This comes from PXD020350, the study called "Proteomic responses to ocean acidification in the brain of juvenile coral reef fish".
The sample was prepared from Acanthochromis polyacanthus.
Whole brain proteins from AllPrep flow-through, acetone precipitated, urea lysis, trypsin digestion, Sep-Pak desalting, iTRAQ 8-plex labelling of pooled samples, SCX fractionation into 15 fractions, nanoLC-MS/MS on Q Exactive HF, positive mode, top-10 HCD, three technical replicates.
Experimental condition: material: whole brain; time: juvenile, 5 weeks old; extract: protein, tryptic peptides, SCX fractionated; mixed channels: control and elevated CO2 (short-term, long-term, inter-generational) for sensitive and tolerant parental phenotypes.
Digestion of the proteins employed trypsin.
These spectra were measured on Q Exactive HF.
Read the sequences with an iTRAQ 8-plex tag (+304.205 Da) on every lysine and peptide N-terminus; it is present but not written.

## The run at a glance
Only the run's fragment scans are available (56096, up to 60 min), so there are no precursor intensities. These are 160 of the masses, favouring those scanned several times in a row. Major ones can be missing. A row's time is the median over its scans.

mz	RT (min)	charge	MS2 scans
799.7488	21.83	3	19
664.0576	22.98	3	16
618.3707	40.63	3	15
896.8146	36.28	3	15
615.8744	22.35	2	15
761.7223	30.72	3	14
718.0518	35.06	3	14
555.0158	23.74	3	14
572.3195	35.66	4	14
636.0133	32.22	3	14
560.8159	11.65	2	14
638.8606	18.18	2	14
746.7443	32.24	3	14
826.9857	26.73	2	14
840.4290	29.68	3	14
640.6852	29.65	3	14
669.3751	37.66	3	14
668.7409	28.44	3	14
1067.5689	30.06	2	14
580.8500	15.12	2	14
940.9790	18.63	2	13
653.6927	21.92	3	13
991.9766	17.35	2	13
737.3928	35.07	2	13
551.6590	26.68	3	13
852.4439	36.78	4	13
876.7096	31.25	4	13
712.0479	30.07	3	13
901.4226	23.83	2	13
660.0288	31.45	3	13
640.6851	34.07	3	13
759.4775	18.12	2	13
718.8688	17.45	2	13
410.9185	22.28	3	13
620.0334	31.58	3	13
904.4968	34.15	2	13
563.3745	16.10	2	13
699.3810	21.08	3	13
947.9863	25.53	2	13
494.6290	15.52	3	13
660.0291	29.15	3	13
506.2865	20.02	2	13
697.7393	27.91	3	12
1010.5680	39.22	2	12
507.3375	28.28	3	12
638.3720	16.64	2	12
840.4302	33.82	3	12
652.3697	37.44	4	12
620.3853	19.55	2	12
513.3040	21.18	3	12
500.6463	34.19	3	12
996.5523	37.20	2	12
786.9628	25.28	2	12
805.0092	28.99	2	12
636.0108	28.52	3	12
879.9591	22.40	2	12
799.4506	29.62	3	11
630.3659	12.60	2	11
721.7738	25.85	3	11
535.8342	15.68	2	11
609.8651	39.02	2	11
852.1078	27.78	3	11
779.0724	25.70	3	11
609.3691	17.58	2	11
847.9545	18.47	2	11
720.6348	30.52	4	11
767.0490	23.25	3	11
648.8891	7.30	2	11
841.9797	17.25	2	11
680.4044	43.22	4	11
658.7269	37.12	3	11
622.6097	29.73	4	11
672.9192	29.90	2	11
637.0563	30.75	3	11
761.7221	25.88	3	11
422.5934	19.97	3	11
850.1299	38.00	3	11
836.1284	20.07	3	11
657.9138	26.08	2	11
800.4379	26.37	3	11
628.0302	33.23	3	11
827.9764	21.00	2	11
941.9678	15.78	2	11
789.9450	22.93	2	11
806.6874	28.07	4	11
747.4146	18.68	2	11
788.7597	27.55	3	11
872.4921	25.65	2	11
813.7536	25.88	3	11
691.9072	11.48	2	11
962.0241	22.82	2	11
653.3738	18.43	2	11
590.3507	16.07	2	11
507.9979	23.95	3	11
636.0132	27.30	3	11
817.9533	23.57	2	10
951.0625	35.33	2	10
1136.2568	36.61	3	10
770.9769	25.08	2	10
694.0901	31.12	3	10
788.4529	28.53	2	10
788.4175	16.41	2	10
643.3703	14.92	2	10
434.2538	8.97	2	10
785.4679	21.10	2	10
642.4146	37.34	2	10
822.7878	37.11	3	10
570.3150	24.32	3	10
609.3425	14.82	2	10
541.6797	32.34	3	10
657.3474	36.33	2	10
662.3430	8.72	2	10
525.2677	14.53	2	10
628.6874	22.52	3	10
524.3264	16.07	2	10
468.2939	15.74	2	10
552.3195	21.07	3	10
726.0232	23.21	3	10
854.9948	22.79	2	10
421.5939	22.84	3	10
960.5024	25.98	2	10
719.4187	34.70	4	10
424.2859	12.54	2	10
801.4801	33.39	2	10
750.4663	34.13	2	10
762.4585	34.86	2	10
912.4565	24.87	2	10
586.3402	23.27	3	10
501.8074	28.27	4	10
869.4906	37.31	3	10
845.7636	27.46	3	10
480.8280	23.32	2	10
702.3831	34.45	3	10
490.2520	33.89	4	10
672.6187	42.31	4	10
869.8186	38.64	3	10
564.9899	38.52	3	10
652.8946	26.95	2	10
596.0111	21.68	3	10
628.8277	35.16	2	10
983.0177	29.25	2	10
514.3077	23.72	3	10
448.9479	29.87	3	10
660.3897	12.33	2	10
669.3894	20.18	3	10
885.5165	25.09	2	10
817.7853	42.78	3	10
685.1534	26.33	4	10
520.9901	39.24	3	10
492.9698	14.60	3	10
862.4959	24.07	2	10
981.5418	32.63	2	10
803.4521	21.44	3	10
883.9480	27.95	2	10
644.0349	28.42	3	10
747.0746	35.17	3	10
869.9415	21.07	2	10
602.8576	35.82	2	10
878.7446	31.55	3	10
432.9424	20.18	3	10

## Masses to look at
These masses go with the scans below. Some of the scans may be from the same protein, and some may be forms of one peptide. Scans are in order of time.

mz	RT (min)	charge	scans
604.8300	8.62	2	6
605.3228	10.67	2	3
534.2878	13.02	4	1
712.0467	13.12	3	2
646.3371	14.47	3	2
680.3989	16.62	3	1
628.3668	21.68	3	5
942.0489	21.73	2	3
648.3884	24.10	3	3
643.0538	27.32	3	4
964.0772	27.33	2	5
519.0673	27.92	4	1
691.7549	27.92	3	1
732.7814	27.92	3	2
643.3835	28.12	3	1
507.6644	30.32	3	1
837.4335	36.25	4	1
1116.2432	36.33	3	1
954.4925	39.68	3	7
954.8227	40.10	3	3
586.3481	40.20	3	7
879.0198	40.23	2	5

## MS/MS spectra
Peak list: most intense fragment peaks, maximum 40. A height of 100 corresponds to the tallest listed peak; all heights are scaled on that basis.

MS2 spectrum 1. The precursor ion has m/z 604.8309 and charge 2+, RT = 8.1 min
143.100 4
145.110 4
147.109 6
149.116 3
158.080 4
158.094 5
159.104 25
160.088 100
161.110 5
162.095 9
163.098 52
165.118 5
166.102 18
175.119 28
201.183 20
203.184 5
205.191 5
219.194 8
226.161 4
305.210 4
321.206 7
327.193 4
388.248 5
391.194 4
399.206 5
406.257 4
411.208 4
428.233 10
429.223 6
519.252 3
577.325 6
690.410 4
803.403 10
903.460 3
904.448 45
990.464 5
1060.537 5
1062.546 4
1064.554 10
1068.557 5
Peak labels: 175.119 (y1 +R), 391.194 (y3 +SE), 519.252 (y4 +Q), 803.403 (y7 +GNL), 406.257 (b1 +T), 577.325 (b3 +GN), 690.410 (b4 +L), 158.094 (y1-17), 305.210 (whole tag)
Top hit: TGNLQSER [probable]

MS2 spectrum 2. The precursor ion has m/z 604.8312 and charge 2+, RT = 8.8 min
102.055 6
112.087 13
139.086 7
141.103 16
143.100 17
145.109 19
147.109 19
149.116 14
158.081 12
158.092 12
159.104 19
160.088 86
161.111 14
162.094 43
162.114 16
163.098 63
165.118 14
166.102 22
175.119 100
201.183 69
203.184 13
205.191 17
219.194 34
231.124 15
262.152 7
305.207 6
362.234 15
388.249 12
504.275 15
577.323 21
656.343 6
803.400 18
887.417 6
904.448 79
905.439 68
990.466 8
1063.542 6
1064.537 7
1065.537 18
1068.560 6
The same precursor as scan 1. Recurring here: that scan's b3, y1 and y7.
Peak labels: 175.119 (y1 +R), 803.400 (y7), 577.323 (b3 +TGN), 158.092 (y1-17), 102.055 (imm E), 112.087 (imm R-17)
Top hit: TGNLQSER [probable]

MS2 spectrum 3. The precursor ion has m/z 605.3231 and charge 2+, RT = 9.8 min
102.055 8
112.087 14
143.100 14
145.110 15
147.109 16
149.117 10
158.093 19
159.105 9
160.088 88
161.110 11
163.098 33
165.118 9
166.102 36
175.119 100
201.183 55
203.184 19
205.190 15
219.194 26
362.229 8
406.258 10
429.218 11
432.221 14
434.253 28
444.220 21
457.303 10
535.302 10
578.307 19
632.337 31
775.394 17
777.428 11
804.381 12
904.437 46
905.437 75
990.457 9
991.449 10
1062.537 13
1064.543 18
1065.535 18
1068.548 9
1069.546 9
Peak labels: 175.119 (y1 +R), 632.337 (y5), 804.381 (y7 +GN[Deamidated]), 406.258 (b1 +T), 578.307 (b3 +GN[Deamidated]), 158.093 (y1-17), 102.055 (imm E), 112.087 (imm R-17)
Top hit: TGN[Deamidated]LQSER [outside chance]

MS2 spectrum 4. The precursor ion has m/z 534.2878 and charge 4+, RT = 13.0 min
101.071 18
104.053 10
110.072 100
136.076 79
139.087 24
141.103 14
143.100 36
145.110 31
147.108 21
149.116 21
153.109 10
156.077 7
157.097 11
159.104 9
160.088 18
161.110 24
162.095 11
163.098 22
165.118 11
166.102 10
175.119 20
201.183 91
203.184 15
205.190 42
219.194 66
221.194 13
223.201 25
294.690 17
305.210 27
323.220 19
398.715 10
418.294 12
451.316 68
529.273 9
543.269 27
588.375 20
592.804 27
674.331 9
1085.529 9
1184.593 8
Peak labels: 451.316 (y1 +K), 588.375 (y2 +H), 294.690 (y2(2+)), 398.715 (b4(2+)), 1085.529 (b7 +GTM), 543.269 (b7(2+)), 1184.593 (b8 +V), 592.804 (b8(2+)), 674.331 (b9(2+) +Y), 101.071 (imm Q), 104.053 (imm M), 110.072 (imm H), 136.076 (imm Y), 305.210 (whole tag)
Top hit: GRYDGTMVYAQHK [secure]

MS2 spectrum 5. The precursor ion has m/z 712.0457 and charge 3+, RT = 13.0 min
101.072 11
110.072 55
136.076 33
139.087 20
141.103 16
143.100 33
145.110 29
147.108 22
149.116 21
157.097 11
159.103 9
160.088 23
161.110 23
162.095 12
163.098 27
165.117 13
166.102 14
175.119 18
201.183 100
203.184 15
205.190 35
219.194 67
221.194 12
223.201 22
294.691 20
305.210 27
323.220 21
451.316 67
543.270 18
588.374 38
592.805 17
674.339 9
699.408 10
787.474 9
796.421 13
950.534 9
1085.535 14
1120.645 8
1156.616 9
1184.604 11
The same neutral mass as scan 4, in a different charge state and at about the same time. The peaks in common include scan 4's b7, b7(2+), b8, b8(2+), b9(2+), y1, y2 and y2(2+).
Peak labels: 451.316 (y1 +K), 588.374 (y2 +H), 294.691 (y2(2+)), 787.474 (y4 +AQ), 950.534 (y5 +Y), 796.421 (b4), 1085.535 (b7 +GTM), 543.270 (b7(2+)), 1184.604 (b8 +V), 592.805 (b8(2+)), 674.339 (b9(2+) +Y), 699.408 (y3-17), 101.072 (imm Q), 110.072 (imm H), 136.076 (imm Y), 305.210 (whole tag)
Top hit: GRYDGTMVYAQHK [secure]

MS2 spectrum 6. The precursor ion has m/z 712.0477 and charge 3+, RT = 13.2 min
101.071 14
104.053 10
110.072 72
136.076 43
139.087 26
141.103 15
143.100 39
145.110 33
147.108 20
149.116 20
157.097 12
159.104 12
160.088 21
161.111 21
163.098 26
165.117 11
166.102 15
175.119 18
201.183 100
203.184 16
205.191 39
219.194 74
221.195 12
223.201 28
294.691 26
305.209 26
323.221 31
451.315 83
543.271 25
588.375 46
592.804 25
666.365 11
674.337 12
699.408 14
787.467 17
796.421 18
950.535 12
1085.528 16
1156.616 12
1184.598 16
Same neutral mass as scan 4, in a different charge state and at about the same time. Shared peaks include that scan's b7, b7(2+), b8, b8(2+), b9(2+), y1, y2 and y2(2+).
Peak labels: 451.315 (y1 +K), 588.375 (y2 +H), 294.691 (y2(2+)), 787.467 (y4 +AQ), 950.535 (y5 +Y), 796.421 (b4), 1085.528 (b7 +GTM), 543.271 (b7(2+)), 1184.598 (b8 +V), 592.804 (b8(2+)), 674.337 (b9(2+) +Y), 699.408 (y3-17), 101.071 (imm Q), 104.053 (imm M), 110.072 (imm H), 136.076 (imm Y), 305.209 (whole tag)
Top hit: GRYDGTMVYAQHK [secure]

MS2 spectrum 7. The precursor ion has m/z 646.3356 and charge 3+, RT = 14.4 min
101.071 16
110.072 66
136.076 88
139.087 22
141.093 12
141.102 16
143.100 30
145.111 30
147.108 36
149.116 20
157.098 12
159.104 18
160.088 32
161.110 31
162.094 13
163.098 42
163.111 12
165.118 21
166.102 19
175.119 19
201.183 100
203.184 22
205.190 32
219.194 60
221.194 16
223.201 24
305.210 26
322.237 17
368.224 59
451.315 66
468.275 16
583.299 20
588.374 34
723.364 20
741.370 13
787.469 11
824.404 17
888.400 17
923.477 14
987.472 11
Against scan 5, the neutral mass is about 197.13 Da lighter. Recurring here: that scan's y1, y2 and y4. Shifted by that mass: scan 5's b7 to 888.400 (b5 here), b8 to 987.472 (b6 here).
Peak labels: 451.315 (y1 +K), 588.374 (y2 +H), 787.469 (y4 +AQ), 468.275 (b1 +Y), 583.299 (b2 +D), 741.370 (b4 +GT), 888.400 (b5 +M[Oxidation]), 987.472 (b6 +V), 723.364 (b4-18), 824.404 (b5-64), 923.477 (b6-64), 101.071 (imm Q), 110.072 (imm H), 136.076 (imm Y), 305.210 (whole tag)
Top hit: YDGTM[Oxidation]VYAQHK [secure]

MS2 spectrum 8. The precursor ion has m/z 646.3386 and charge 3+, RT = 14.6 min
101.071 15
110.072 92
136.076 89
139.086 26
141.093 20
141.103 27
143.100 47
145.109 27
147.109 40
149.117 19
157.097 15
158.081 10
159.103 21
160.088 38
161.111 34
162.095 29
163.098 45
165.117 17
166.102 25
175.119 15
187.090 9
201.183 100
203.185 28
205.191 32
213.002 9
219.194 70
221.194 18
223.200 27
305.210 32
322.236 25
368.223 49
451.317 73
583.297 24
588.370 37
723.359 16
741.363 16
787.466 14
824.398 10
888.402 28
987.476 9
The same precursor as scan 7 and at about the same time. The peaks in common include that scan's b2, b4, b5, b6, y1, y2 and y4.
Peak labels: 451.317 (y1 +K), 588.370 (y2 +H), 787.466 (y4 +AQ), 583.297 (b2 +YD), 741.363 (b4 +GT), 888.402 (b5 +M[Oxidation]), 987.476 (b6 +V), 723.359 (b4-18), 824.398 (b5-64), 101.071 (imm Q), 110.072 (imm H), 136.076 (imm Y), 305.210 (whole tag)
Top hit: YDGTM[Oxidation]VYAQHK [secure]

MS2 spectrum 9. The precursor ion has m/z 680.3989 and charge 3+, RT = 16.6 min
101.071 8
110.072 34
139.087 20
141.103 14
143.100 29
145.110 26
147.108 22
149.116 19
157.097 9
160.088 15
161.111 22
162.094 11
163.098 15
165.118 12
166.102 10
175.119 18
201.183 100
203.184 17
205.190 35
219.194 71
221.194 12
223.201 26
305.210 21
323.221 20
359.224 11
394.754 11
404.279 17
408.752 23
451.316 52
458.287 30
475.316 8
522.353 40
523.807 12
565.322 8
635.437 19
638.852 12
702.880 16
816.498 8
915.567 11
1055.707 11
Peak labels: 451.316 (y1 +K), 522.353 (y2 +A), 635.437 (y3 +L), 816.498 (b4), 408.752 (b4(2+)), 915.567 (b5 +V), 458.287 (b5(2+)), 523.807 (b6(2+) +M), 638.852 (b8(2+) +TE), 702.880 (b9(2+) +Q), 565.322 (b7-18(2+)), 101.071 (imm Q), 305.210 (whole tag)
Top hit: RQQVVMTEQLAK [secure]

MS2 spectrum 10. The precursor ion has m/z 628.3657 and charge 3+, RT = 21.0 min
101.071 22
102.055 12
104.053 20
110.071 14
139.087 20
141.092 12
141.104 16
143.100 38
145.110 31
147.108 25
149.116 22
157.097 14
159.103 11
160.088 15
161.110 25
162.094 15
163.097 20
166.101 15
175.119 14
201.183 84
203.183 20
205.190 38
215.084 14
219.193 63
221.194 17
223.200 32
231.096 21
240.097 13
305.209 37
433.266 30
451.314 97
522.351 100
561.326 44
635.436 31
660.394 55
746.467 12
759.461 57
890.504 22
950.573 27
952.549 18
Relative to scan 9, the neutral mass is about 156.10 Da lighter. The peaks in common include that scan's y1, y2 and y3. Moved by the same mass: that scan's b4 to 660.394 (b3 here), b5 to 759.461 (b4 here).
Peak labels: 451.314 (y1 +K), 522.351 (y2 +A), 635.436 (y3 +L), 433.266 (b1 +Q), 561.326 (b2 +Q), 660.394 (b3 +V), 759.461 (b4 +V), 890.504 (b5 +M), 746.467 (y4-17), 101.071 (imm Q), 102.055 (imm E), 104.053 (imm M), 305.209 (whole tag)
Top hit: QQVVMTEQLAK [secure]

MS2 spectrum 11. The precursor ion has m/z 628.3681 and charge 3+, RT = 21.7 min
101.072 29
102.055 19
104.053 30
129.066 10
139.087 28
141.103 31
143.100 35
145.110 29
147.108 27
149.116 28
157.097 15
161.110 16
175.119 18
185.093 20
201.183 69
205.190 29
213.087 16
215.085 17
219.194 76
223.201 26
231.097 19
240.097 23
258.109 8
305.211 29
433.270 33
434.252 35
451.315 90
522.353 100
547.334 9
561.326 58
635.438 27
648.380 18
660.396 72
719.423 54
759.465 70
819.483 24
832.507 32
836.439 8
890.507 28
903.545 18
The same precursor as scan 10. Recurring here: scan 10's b1, b2, b3, b4, b5, y1, y2 and y3.
Peak labels: 451.315 (y1 +K), 522.353 (y2 +A), 635.438 (y3 +L), 433.270 (b1 +Q), 561.326 (b2 +Q), 660.396 (b3 +V), 759.465 (b4 +V), 890.507 (b5 +M), 101.072 (imm Q), 102.055 (imm E), 104.053 (imm M), 305.211 (whole tag)
Top hit: QQVVMTEQLAK [secure]

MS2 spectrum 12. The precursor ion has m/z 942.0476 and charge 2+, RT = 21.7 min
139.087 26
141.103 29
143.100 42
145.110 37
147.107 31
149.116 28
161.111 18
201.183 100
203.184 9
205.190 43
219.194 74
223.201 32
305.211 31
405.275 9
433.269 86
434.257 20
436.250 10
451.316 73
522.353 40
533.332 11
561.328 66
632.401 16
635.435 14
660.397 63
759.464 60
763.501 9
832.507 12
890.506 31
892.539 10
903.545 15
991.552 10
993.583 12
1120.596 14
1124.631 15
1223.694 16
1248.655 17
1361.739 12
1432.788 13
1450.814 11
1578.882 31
Same neutral mass as scan 11, in a different charge state and at about the same time. Shared peaks include scan 11's b1, b2, b3, b4, b5, y1, y2 and y3.
Peak labels: 451.316 (y1 +K), 522.353 (y2 +A), 635.435 (y3 +L), 763.501 (y4 +Q), 892.539 (y5 +E), 993.583 (y6 +T), 1124.631 (y7 +M), 1223.694 (y8 +V), 1450.814 (y10 +QV), 433.269 (b1 +Q), 561.328 (b2 +Q), 660.397 (b3 +V), 759.464 (b4 +V), 890.506 (b5 +M), 991.552 (b6 +T), 1120.596 (b7 +E), 1248.655 (b8 +Q), 1361.739 (b9 +L), 1432.788 (b10 +A), 405.275 (a1), 533.332 (a2), 632.401 (a3), 305.211 (whole tag)
Top hit: QQVVMTEQLAK [secure]

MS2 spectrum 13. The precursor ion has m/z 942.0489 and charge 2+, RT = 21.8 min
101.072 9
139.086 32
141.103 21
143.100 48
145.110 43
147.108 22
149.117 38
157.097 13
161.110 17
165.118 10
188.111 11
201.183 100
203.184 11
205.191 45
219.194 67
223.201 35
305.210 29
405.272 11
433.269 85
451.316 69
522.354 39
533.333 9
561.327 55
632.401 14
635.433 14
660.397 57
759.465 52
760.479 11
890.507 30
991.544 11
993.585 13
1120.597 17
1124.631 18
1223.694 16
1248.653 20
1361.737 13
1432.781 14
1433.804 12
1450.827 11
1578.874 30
The same neutral mass as scan 11, in a different charge state and at about the same time. Shared peaks include scan 11's b1, b2, b3, b4, b5, y1, y2 and y3.
Peak labels: 451.316 (y1 +K), 522.354 (y2 +A), 635.433 (y3 +L), 993.585 (y6 +TEQ), 1124.631 (y7 +M), 1223.694 (y8 +V), 1450.827 (y10 +QV), 433.269 (b1 +Q), 561.327 (b2 +Q), 660.397 (b3 +V), 759.465 (b4 +V), 890.507 (b5 +M), 991.544 (b6 +T), 1120.597 (b7 +E), 1248.653 (b8 +Q), 1361.737 (b9 +L), 1432.781 (b10 +A), 1433.804 (y10-17), 405.272 (a1), 533.333 (a2), 632.401 (a3), 101.072 (imm Q), 305.210 (whole tag)
Top hit: QQVVMTEQLAK [secure]

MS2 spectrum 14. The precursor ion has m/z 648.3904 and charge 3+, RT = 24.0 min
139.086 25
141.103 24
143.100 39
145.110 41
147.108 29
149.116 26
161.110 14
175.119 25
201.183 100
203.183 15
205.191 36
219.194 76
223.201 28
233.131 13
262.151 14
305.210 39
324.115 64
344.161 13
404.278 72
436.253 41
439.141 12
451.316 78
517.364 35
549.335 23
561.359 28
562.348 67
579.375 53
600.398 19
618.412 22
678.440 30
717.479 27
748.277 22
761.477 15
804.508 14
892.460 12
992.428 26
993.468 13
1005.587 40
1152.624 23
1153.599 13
Peak labels: 451.316 (y1 +K), 579.375 (y2 +Q), 678.440 (y3 +V), 404.278 (b1 +V), 517.364 (b2 +I), 618.412 (b3 +T), 717.479 (b4 +V), 804.508 (b5 +S), 1005.587 (b8 +SGG), 1152.624 (b9 +M[Oxidation]), 562.348 (y2-17), 600.398 (b3-18), 305.210 (whole tag)
Top hit: VITVSSGGM[Oxidation]LVQK [probable]

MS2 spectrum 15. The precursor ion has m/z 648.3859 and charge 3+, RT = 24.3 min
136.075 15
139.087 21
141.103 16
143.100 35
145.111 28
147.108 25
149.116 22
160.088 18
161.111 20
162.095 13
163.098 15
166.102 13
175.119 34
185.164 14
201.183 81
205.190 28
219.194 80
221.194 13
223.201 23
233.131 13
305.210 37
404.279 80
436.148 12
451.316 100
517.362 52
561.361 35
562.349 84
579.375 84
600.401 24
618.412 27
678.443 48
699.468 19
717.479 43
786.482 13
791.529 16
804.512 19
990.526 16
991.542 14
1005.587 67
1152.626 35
Same precursor as scan 14 and at about the same time. Shared peaks include that scan's b3, b4, b5, b8, b9, y1, y2 and y3.
Peak labels: 451.316 (y1 +K), 579.375 (y2 +Q), 678.443 (y3 +V), 791.529 (y4 +L), 404.279 (b1 +V), 517.362 (b2 +I), 618.412 (b3 +T), 717.479 (b4 +V), 804.512 (b5 +S), 1005.587 (b8 +SGG), 1152.626 (b9 +M[Oxidation]), 561.361 (y2-18), 562.349 (y2-17), 600.401 (b3-18), 699.468 (b4-18), 305.210 (whole tag)
Top hit: VITVSSGGM[Oxidation]LVQK [secure]

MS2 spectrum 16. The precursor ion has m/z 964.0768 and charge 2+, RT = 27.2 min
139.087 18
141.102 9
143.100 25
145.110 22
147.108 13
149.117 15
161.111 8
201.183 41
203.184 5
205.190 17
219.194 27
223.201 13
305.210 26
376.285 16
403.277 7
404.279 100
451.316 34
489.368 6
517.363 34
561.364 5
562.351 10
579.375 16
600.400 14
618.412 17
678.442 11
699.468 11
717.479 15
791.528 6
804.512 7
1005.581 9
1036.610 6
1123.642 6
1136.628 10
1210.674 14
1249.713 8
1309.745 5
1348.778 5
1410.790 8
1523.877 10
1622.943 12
Against scan 15, the neutral mass is about 16.00 Da lighter. Recurring here: scan 15's b3, b4, b5, b8, y1, y2, y3 and y4. Moved by the same mass: that scan's b9 to 1136.628.
Peak labels: 451.316 (y1 +K), 579.375 (y2 +Q), 678.442 (y3 +V), 791.528 (y4 +L), 1036.610 (y7 +GGM), 1123.642 (y8 +S), 1210.674 (y9 +S), 1309.745 (y10 +V), 1410.790 (y11 +T), 1523.877 (y12 +I), 404.279 (b1 +V), 517.363 (b2 +I), 618.412 (b3 +T), 717.479 (b4 +V), 804.512 (b5 +S), 1005.581 (b8 +SGG), 1136.628 (b9 +M), 1249.713 (b10 +L), 1348.778 (b11 +V), 561.364 (y2-18), 562.351 (y2-17), 600.400 (b3-18), 699.468 (b4-18), 376.285 (a1), 489.368 (a2), 305.210 (whole tag)
Top hit: VITVSSGGMLVQK [secure]

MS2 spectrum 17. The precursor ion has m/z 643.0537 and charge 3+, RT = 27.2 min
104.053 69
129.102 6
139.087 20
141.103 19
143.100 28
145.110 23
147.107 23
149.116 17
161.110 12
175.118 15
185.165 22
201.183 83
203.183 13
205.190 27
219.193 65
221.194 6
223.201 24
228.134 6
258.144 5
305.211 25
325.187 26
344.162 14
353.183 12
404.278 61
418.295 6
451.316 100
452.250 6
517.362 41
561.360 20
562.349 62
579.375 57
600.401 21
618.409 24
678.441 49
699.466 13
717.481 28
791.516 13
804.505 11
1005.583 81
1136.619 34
Same neutral mass as scan 16, at another charge and at about the same time. The peaks in common include that scan's b4, b5, b8, b9, y1, y2, y3 and y4.
Peak labels: 451.316 (y1 +K), 579.375 (y2 +Q), 678.441 (y3 +V), 791.516 (y4 +L), 404.278 (b1 +V), 517.362 (b2 +I), 618.409 (b3 +T), 717.481 (b4 +V), 804.505 (b5 +S), 1005.583 (b8 +SGG), 1136.619 (b9 +M), 561.360 (y2-18), 562.349 (y2-17), 600.401 (b3-18), 699.466 (b4-18), 228.134 (internal VQ), 104.053 (imm M), 305.211 (whole tag)
Top hit: VITVSSGGMLVQK [secure]

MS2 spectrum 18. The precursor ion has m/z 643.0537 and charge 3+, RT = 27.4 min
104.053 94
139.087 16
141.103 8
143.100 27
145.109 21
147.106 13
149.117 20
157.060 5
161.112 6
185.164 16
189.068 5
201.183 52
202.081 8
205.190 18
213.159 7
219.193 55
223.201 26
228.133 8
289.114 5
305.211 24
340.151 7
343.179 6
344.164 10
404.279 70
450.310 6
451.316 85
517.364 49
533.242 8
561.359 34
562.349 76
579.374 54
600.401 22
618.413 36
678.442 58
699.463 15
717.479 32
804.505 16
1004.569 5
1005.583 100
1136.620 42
The same precursor as scan 17 and at about the same time. Shared peaks include that scan's b3, b4, b5, b8, b9, y1, y2 and y3.
Peak labels: 451.316 (y1 +K), 579.374 (y2 +Q), 678.442 (y3 +V), 404.279 (b1 +V), 517.364 (b2 +I), 618.413 (b3 +T), 717.479 (b4 +V), 804.505 (b5 +S), 1005.583 (b8 +SGG), 1136.620 (b9 +M), 561.359 (y2-18), 562.349 (y2-17), 600.401 (b3-18), 699.463 (b4-18), 185.164 (internal LV-28), 189.068 (internal GM), 202.081 (internal SGG), 213.159 (internal LV), 228.133 (internal VQ), 289.114 (internal SSGG), 104.053 (imm M), 305.211 (whole tag)
Top hit: VITVSSGGMLVQK [secure]

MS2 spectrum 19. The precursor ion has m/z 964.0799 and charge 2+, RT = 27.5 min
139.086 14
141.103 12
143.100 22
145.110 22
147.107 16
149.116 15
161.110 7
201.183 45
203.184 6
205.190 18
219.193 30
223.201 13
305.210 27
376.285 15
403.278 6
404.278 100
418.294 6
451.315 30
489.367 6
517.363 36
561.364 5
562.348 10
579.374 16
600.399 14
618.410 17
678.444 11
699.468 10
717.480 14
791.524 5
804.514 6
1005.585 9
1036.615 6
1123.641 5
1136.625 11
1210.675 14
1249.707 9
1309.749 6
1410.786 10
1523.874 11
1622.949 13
Same neutral mass as scan 17, at another charge and at about the same time. The peaks in common include scan 17's b4, b5, b8, b9, y1, y2, y3 and y4.
Peak labels: 451.315 (y1 +K), 579.374 (y2 +Q), 678.444 (y3 +V), 791.524 (y4 +L), 1036.615 (y7 +GGM), 1123.641 (y8 +S), 1210.675 (y9 +S), 1309.749 (y10 +V), 1410.786 (y11 +T), 1523.874 (y12 +I), 404.278 (b1 +V), 517.363 (b2 +I), 618.410 (b3 +T), 717.480 (b4 +V), 804.514 (b5 +S), 1005.585 (b8 +SGG), 1136.625 (b9 +M), 1249.707 (b10 +L), 561.364 (y2-18), 562.348 (y2-17), 600.399 (b3-18), 699.468 (b4-18), 376.285 (a1), 489.367 (a2), 305.210 (whole tag)
Top hit: VITVSSGGMLVQK [secure]

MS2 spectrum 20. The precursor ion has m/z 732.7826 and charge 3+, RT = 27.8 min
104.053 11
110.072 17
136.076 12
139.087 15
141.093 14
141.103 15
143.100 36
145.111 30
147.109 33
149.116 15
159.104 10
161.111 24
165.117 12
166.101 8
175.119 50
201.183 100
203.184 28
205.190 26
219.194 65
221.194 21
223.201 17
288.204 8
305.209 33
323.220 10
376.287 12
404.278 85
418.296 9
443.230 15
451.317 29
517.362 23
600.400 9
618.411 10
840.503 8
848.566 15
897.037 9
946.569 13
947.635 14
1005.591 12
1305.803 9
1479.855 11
Relative to scan 19, this peptide measures about 269.18 Da heavier. Recurring here: scan 19's b1, b2, b3 and b8. Moved by the same mass: scan 19's y2 to 848.566 (y4 here), y3 to 947.635 (y5 here), y7 to 1305.803 (y9 here), y9 to 1479.855 (y11 here).
Peak labels: 175.119 (y1 +R), 288.204 (y2 +L), 848.566 (y4 +QK), 947.635 (y5 +V), 1305.803 (y9), 1479.855 (y11 +SS), 840.503 (y13(2+) +TV), 897.037 (y14(2+) +I), 404.278 (b1 +V), 517.362 (b2 +I), 618.411 (b3 +T), 1005.591 (b8), 600.400 (b3-18), 946.569 (b13-17(2+)), 376.287 (a1), 104.053 (imm M)
Top hit: VITVSSGGMLVQKLR [secure]

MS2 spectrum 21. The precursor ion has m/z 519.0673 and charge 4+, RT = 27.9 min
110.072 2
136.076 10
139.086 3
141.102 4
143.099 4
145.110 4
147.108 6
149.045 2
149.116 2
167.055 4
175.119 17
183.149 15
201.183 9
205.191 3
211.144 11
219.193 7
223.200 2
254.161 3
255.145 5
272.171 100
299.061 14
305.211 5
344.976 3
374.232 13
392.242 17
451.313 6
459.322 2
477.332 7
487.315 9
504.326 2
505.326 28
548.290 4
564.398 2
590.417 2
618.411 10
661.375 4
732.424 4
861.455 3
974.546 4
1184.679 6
Peak labels: 175.119 (y1 +R), 272.171 (y2 +P), 392.242 (b1 +S), 505.326 (b2 +L), 618.411 (b3 +I), 254.161 (y2-18), 255.145 (y2-17), 487.315 (b2-18), 477.332 (a2), 590.417 (a3), 183.149 (internal IP-28), 211.144 (internal IP), 305.211 (whole tag)
Top hit: SLIPLLEKSPDPR [probable]

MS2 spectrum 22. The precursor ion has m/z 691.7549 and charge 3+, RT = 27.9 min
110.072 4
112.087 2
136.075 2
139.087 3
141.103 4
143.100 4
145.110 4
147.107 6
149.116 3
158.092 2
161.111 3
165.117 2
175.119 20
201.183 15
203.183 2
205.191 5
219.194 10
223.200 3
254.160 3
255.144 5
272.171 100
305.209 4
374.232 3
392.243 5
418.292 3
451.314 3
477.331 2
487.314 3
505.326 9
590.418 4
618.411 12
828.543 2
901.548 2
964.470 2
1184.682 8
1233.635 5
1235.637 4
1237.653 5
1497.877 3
Same neutral mass as scan 21, in a different charge state and at about the same time. The peaks in common include that scan's b1, b2, b3, y1 and y2.
Peak labels: 175.119 (y1 +R), 272.171 (y2 +P), 392.243 (b1 +S), 505.326 (b2 +L), 618.411 (b3 +I), 828.543 (b5 +PL), 901.548 (b11(2+)), 158.092 (y1-17), 254.160 (y2-18), 255.144 (y2-17), 487.314 (b2-18), 477.331 (a2), 590.418 (a3), 112.087 (imm R-17), 305.209 (whole tag)
Top hit: SLIPLLEKSPDPR [secure]

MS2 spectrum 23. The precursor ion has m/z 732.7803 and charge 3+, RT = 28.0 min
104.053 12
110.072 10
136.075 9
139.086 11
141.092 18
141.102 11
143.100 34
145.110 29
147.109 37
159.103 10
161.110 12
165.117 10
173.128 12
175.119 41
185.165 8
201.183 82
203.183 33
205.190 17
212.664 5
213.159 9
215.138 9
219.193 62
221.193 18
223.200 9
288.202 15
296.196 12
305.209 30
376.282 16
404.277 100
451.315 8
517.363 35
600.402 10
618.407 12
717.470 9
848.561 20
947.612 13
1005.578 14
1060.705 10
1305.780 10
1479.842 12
The same precursor as scan 20 and at about the same time. Recurring here: that scan's b2, b3, b8, y1, y2, y4, y9 and y11.
Peak labels: 175.119 (y1 +R), 288.202 (y2 +L), 848.561 (y4 +QK), 947.612 (y5 +V), 1060.705 (y6 +L), 1305.780 (y9 +GGM), 1479.842 (y11 +SS), 404.277 (b1 +V), 517.363 (b2 +I), 618.407 (b3 +T), 717.470 (b4 +V), 1005.578 (b8), 600.402 (b3-18), 376.282 (a1), 104.053 (imm M), 305.209 (whole tag)
Top hit: VITVSSGGMLVQKLR [secure]

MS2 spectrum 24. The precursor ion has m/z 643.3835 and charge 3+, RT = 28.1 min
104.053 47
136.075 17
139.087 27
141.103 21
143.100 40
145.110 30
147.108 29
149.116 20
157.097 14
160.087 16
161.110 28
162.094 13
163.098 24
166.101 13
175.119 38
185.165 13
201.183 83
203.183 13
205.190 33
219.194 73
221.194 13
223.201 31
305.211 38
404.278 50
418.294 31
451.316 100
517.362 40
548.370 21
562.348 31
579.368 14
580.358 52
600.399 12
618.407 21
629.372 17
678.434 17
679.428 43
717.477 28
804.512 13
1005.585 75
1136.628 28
Against scan 19, the neutral mass is about 0.98 Da heavier. The peaks in common include scan 19's b1, b2, b3, b4, b5, b8, b9 and y1. Moved by the same mass: that scan's y2 to 580.358, y3 to 679.428.
Peak labels: 451.316 (y1 +K), 580.358 (y2 +Q[Deamidated]), 679.428 (y3 +V), 404.278 (b1 +V), 517.362 (b2 +I), 618.407 (b3 +T), 717.477 (b4 +V), 804.512 (b5 +S), 1005.585 (b8 +SGG), 1136.628 (b9 +M), 562.348 (y2-18), 600.399 (b3-18), 104.053 (imm M), 305.211 (whole tag)
Top hit: VITVSSGGMLVQ[Deamidated]K [secure]

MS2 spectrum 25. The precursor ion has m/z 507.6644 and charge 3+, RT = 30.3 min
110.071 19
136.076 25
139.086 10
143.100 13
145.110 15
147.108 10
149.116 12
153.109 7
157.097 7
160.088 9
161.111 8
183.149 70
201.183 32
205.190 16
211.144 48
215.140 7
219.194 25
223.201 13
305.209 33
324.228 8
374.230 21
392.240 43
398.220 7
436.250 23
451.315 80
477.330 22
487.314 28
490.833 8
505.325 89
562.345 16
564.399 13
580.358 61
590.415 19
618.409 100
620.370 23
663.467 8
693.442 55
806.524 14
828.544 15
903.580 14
Compared with scan 21, this peptide measures about 552.27 Da lighter. Recurring here: that scan's b1, b2 and b3.
Peak labels: 451.315 (y1 +K), 580.358 (y2 +E), 693.442 (y3 +L), 806.524 (y4 +L), 903.580 (y5 +P), 392.240 (b1 +S), 505.325 (b2 +L), 618.409 (b3 +I), 828.544 (b5 +PL), 562.345 (y2-18), 487.314 (b2-18), 477.330 (a2), 590.415 (a3), 183.149 (internal IP-28), 211.144 (internal IP), 324.228 (internal LIP), 305.209 (whole tag)
Top hit: SLIPLLEK [secure]

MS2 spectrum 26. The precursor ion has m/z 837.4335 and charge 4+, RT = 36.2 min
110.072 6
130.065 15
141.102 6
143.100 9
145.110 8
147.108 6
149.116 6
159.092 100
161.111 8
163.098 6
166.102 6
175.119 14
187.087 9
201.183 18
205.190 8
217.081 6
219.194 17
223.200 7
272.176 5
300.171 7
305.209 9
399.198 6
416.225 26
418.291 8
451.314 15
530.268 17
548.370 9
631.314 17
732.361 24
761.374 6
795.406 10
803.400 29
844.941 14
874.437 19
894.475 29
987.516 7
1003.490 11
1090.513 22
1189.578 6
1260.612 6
Peak labels: 175.119 (y1 +R), 416.225 (y4 +PSG), 530.268 (y5 +N), 631.314 (y6 +T), 732.361 (y7 +T), 803.400 (y8 +A), 874.437 (y9 +A), 1090.513 (y11 +SE), 1189.578 (y12 +V), 1260.612 (y13 +A), 795.406 (b12(2+)), 844.941 (b13(2+) +V), 894.475 (b14(2+) +V), 987.516 (b15(2+) +W), 399.198 (y4-17), 217.081 (internal DT), 272.176 (internal WL-28), 300.171 (internal WL), 159.092 (imm W)
Top hit: ESLRTPEQGADTVVWLAVSEAATTNPSGR [secure]

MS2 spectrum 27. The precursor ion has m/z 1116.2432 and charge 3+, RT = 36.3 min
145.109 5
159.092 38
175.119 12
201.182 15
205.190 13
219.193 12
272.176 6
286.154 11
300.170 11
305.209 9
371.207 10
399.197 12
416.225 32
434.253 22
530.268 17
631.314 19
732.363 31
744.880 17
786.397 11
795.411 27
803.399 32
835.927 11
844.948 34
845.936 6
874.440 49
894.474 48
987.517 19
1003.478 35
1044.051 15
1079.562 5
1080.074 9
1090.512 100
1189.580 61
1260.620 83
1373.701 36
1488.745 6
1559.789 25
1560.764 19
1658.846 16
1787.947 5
Same neutral mass as scan 26, in a different charge state and at about the same time. The peaks in common include that scan's y5, y6, y7, y8, y9, y11, y12 and y13.
Peak labels: 175.119 (y1 +R), 416.225 (y4 +PSG), 530.268 (y5 +N), 631.314 (y6 +T), 732.363 (y7 +T), 803.399 (y8 +A), 874.440 (y9 +A), 1003.478 (y10 +E), 1090.512 (y11 +S), 1189.580 (y12 +V), 1260.620 (y13 +A), 1373.701 (y14 +L), 1559.789 (y15 +W), 1658.846 (y16 +V), 434.253 (b1 +E), 1488.745 (b11), 744.880 (b11(2+)), 795.411 (b12(2+) +T), 844.948 (b13(2+) +V), 1787.947 (b14 +V), 894.474 (b14(2+)), 987.517 (b15(2+) +W), 1044.051 (b16(2+) +L), 1079.562 (b17(2+) +A), 399.197 (y4-17), 786.397 (b12-18(2+)), 835.927 (b13-18(2+)), 272.176 (internal WL-28), 286.154 (internal VW), 300.170 (internal WL), 371.207 (internal WLA), 159.092 (imm W)
Top hit: ESLRTPEQGADTVVWLAVSEAATTNPSGR [secure]

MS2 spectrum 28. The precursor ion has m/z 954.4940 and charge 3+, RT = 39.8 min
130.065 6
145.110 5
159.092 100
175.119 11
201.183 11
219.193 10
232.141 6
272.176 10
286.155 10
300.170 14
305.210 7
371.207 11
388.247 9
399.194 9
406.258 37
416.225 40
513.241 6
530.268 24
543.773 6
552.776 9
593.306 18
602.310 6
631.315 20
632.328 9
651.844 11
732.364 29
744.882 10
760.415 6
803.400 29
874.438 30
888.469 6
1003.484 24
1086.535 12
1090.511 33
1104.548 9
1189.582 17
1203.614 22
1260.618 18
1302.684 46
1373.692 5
Compared with scan 26, the neutral mass is about 485.24 Da lighter. The peaks in common include that scan's y5, y6, y7, y8, y9, y11, y12 and y13.
Peak labels: 175.119 (y1 +R), 232.141 (y2 +G), 416.225 (y4 +PS), 530.268 (y5 +N), 631.315 (y6 +T), 732.364 (y7 +T), 803.400 (y8 +A), 874.438 (y9 +A), 1090.511 (y11 +SE), 1189.582 (y12 +V), 1260.618 (y13 +A), 1373.692 (y14 +L), 406.258 (b1 +T), 760.415 (b4 +PEQ), 888.469 (b6 +GA), 1104.548 (b8 +DT), 1203.614 (b9 +V), 1302.684 (b10 +V), 513.241 (y5-17), 1086.535 (b8-18), 272.176 (internal WL-28), 286.155 (internal VW), 300.170 (internal WL), 371.207 (internal WLA), 159.092 (imm W), 305.210 (whole tag)
Top hit: TPEQGADTVVWLAVSEAATTNPSGR [secure]

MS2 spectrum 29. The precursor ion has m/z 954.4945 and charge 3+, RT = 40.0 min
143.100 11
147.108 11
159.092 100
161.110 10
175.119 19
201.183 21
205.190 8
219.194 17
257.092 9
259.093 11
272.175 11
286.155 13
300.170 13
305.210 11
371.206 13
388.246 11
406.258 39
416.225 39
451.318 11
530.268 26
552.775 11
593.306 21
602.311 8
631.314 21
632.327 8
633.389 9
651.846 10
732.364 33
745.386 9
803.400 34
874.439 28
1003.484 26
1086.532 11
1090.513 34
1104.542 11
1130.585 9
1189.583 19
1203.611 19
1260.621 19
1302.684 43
The same precursor as scan 28 and at about the same time. The peaks in common include scan 28's y5, y6, y7, y8, y9, y11, y12 and y13.
Peak labels: 175.119 (y1 +R), 416.225 (y4 +PSG), 530.268 (y5 +N), 631.314 (y6 +T), 732.364 (y7 +T), 803.400 (y8 +A), 874.439 (y9 +A), 1090.513 (y11 +SE), 1189.583 (y12 +V), 1260.621 (y13 +A), 406.258 (b1 +T), 1104.542 (b8), 1203.611 (b9 +V), 1302.684 (b10 +V), 1086.532 (b8-18), 272.175 (internal WL-28), 286.155 (internal VW), 300.170 (internal WL), 371.206 (internal WLA), 159.092 (imm W), 305.210 (whole tag)
Top hit: TPEQGADTVVWLAVSEAATTNPSGR [secure]

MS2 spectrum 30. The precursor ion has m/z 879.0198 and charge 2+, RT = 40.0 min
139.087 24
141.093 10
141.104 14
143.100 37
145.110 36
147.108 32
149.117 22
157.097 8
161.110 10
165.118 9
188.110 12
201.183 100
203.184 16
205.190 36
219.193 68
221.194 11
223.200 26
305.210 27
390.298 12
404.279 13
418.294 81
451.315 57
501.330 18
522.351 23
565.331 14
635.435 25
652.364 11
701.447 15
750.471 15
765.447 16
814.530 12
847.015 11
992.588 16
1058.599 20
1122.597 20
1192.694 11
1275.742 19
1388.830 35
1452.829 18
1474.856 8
Peak labels: 451.315 (y1 +K), 522.351 (y2 +A), 635.435 (y3 +L), 750.471 (y4 +D), 992.588 (y6 +LE), 1192.694 (y8 +SL), 418.294 (b1 +L), 565.331 (b2 +M[Oxidation]), 652.364 (b3 +S), 765.447 (b4 +L), 1122.597 (b7 +LED), 1275.742 (y9-64), 501.330 (b2-64), 701.447 (b4-64), 814.530 (b5-64), 1058.599 (b7-64), 390.298 (a1), 847.015 (p-64(2+)), 305.210 (whole tag)
Top hit: LM[Oxidation]SLLEDLAK [secure]

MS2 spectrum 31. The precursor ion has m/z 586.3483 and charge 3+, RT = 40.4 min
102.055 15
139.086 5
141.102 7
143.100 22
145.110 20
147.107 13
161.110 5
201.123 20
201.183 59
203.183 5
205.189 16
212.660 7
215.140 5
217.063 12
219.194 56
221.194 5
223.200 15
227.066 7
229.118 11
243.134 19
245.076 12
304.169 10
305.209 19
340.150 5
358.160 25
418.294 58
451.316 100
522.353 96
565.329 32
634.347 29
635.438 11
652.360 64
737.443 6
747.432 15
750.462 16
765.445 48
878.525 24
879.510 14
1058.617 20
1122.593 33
The same neutral mass as scan 30, at another charge and at about the same time. Recurring here: that scan's b2, b3, b4, b7, y1, y2, y3 and y4.
Peak labels: 451.316 (y1 +K), 522.353 (y2 +A), 635.438 (y3 +L), 750.462 (y4 +D), 879.510 (y5 +E), 418.294 (b1 +L), 565.329 (b2 +M[Oxidation]), 652.360 (b3 +S), 765.445 (b4 +L), 878.525 (b5 +L), 1122.593 (b7 +ED), 634.347 (b3-18), 747.432 (b4-18), 201.123 (internal SL), 215.140 (internal LE-28), 227.066 (internal ED-18), 229.118 (internal DL), 243.134 (internal LE), 245.076 (internal ED), 340.150 (internal LED-18), 358.160 (internal LED), 102.055 (imm E), 305.209 (whole tag)
Top hit: LM[Oxidation]SLLEDLAK [secure]

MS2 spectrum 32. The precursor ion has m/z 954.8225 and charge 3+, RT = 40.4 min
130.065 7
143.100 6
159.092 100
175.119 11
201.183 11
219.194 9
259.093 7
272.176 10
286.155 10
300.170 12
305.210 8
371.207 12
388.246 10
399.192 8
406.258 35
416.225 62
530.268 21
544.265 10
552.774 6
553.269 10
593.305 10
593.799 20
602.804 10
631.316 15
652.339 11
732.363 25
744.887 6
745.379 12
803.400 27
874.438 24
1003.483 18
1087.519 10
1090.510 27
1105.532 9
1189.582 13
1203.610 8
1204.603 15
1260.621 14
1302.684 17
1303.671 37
Relative to scan 29, this peptide measures about 0.98 Da heavier. The peaks in common include scan 29's y5, y6, y7, y8, y9, y11, y12 and y13. Shifted by that mass: that scan's b8 to 1105.532, b9 to 1204.603, b10 to 1303.671.
Peak labels: 175.119 (y1 +R), 416.225 (y4 +PSG), 530.268 (y5 +N), 631.316 (y6 +T), 732.363 (y7 +T), 803.400 (y8 +A), 874.438 (y9 +A), 1003.483 (y10 +E), 1090.510 (y11 +S), 1189.582 (y12 +V), 1260.621 (y13 +A), 406.258 (b1 +T), 1105.532 (b8), 1204.603 (b9 +V), 1303.671 (b10 +V), 1087.519 (b8-18), 259.093 (internal EQ[Deamidated]), 272.176 (internal WL-28), 286.155 (internal VW), 300.170 (internal WL), 371.207 (internal WLA), 159.092 (imm W)
Top hit: TPEQ[Deamidated]GADTVVWLAVSEAATTNPSGR [probable]

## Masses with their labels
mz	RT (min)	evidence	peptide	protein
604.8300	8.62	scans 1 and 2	TGNLQSER	Dehydrogenase/reductase 12-like a (A0A3Q1EZH8)
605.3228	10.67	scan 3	TGN[Deamidated]LQSER (only a guess)	Dehydrogenase/reductase 12-like a (A0A3Q1EZH8), if the peptide is right
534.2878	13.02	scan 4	GRYDGTMVYAQHK	Dehydrogenase/reductase 12-like a (A0A3Q1EZH8)
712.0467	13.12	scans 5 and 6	GRYDGTMVYAQHK	Dehydrogenase/reductase 12-like a (A0A3Q1EZH8)
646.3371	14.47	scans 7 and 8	YDGTM[Oxidation]VYAQHK	Dehydrogenase/reductase 12-like a (A0A3Q1EZH8)
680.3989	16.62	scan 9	RQQVVMTEQLAK	Dehydrogenase/reductase 12-like a (A0A3Q1EZH8)
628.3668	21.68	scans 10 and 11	QQVVMTEQLAK	Dehydrogenase/reductase 12-like a (A0A3Q1EZH8)
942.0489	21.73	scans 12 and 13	QQVVMTEQLAK	Dehydrogenase/reductase 12-like a (A0A3Q1EZH8)
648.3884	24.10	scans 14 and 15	VITVSSGGM[Oxidation]LVQK	Dehydrogenase/reductase 12-like a (A0A3Q1EZH8)
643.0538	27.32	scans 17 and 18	VITVSSGGMLVQK	Dehydrogenase/reductase 12-like a (A0A3Q1EZH8)
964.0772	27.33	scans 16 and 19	VITVSSGGMLVQK	Dehydrogenase/reductase 12-like a (A0A3Q1EZH8)
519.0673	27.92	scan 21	SLIPLLEKSPDPR	Dehydrogenase/reductase 12-like a (A0A3Q1EZH8)
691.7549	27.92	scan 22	SLIPLLEKSPDPR	Dehydrogenase/reductase 12-like a (A0A3Q1EZH8)
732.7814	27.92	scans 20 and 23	VITVSSGGMLVQKLR	Dehydrogenase/reductase 12-like a (A0A3Q1EZH8)
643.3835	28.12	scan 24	VITVSSGGMLVQ[Deamidated]K	Dehydrogenase/reductase 12-like a (A0A3Q1EZH8)
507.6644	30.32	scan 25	SLIPLLEK	Dehydrogenase/reductase 12-like a (A0A3Q1EZH8)
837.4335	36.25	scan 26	ESLRTPEQGADTVVWLAVSEAATTNPSGR	Dehydrogenase/reductase 12-like a (A0A3Q1EZH8)
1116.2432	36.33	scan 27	ESLRTPEQGADTVVWLAVSEAATTNPSGR	Dehydrogenase/reductase 12-like a (A0A3Q1EZH8)
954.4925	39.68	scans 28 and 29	TPEQGADTVVWLAVSEAATTNPSGR	Dehydrogenase/reductase 12-like a (A0A3Q1EZH8)
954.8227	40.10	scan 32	TPEQ[Deamidated]GADTVVWLAVSEAATTNPSGR	Dehydrogenase/reductase 12-like a (A0A3Q1EZH8)
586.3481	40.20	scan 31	LM[Oxidation]SLLEDLAK	Dehydrogenase/reductase 12-like a (A0A3Q1EZH8)
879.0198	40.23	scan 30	LM[Oxidation]SLLEDLAK	Dehydrogenase/reductase 12-like a (A0A3Q1EZH8)

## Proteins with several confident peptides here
- Scans 1, 2, 4, 5, 6, 7, 8, 9, 10, 11, 12, 13, 14, 15, 16, 17, 18, 19, 20, 21, 22, 23, 24, 25, 26, 27, 28, 29, 30, 31 and 32: 12 peptides of Dehydrogenase/reductase 12-like a (A0A3Q1EZH8). These scans cover residues 158-218, 251-279 and 306-315 of its 320 residues. Scan 3 may belong here too.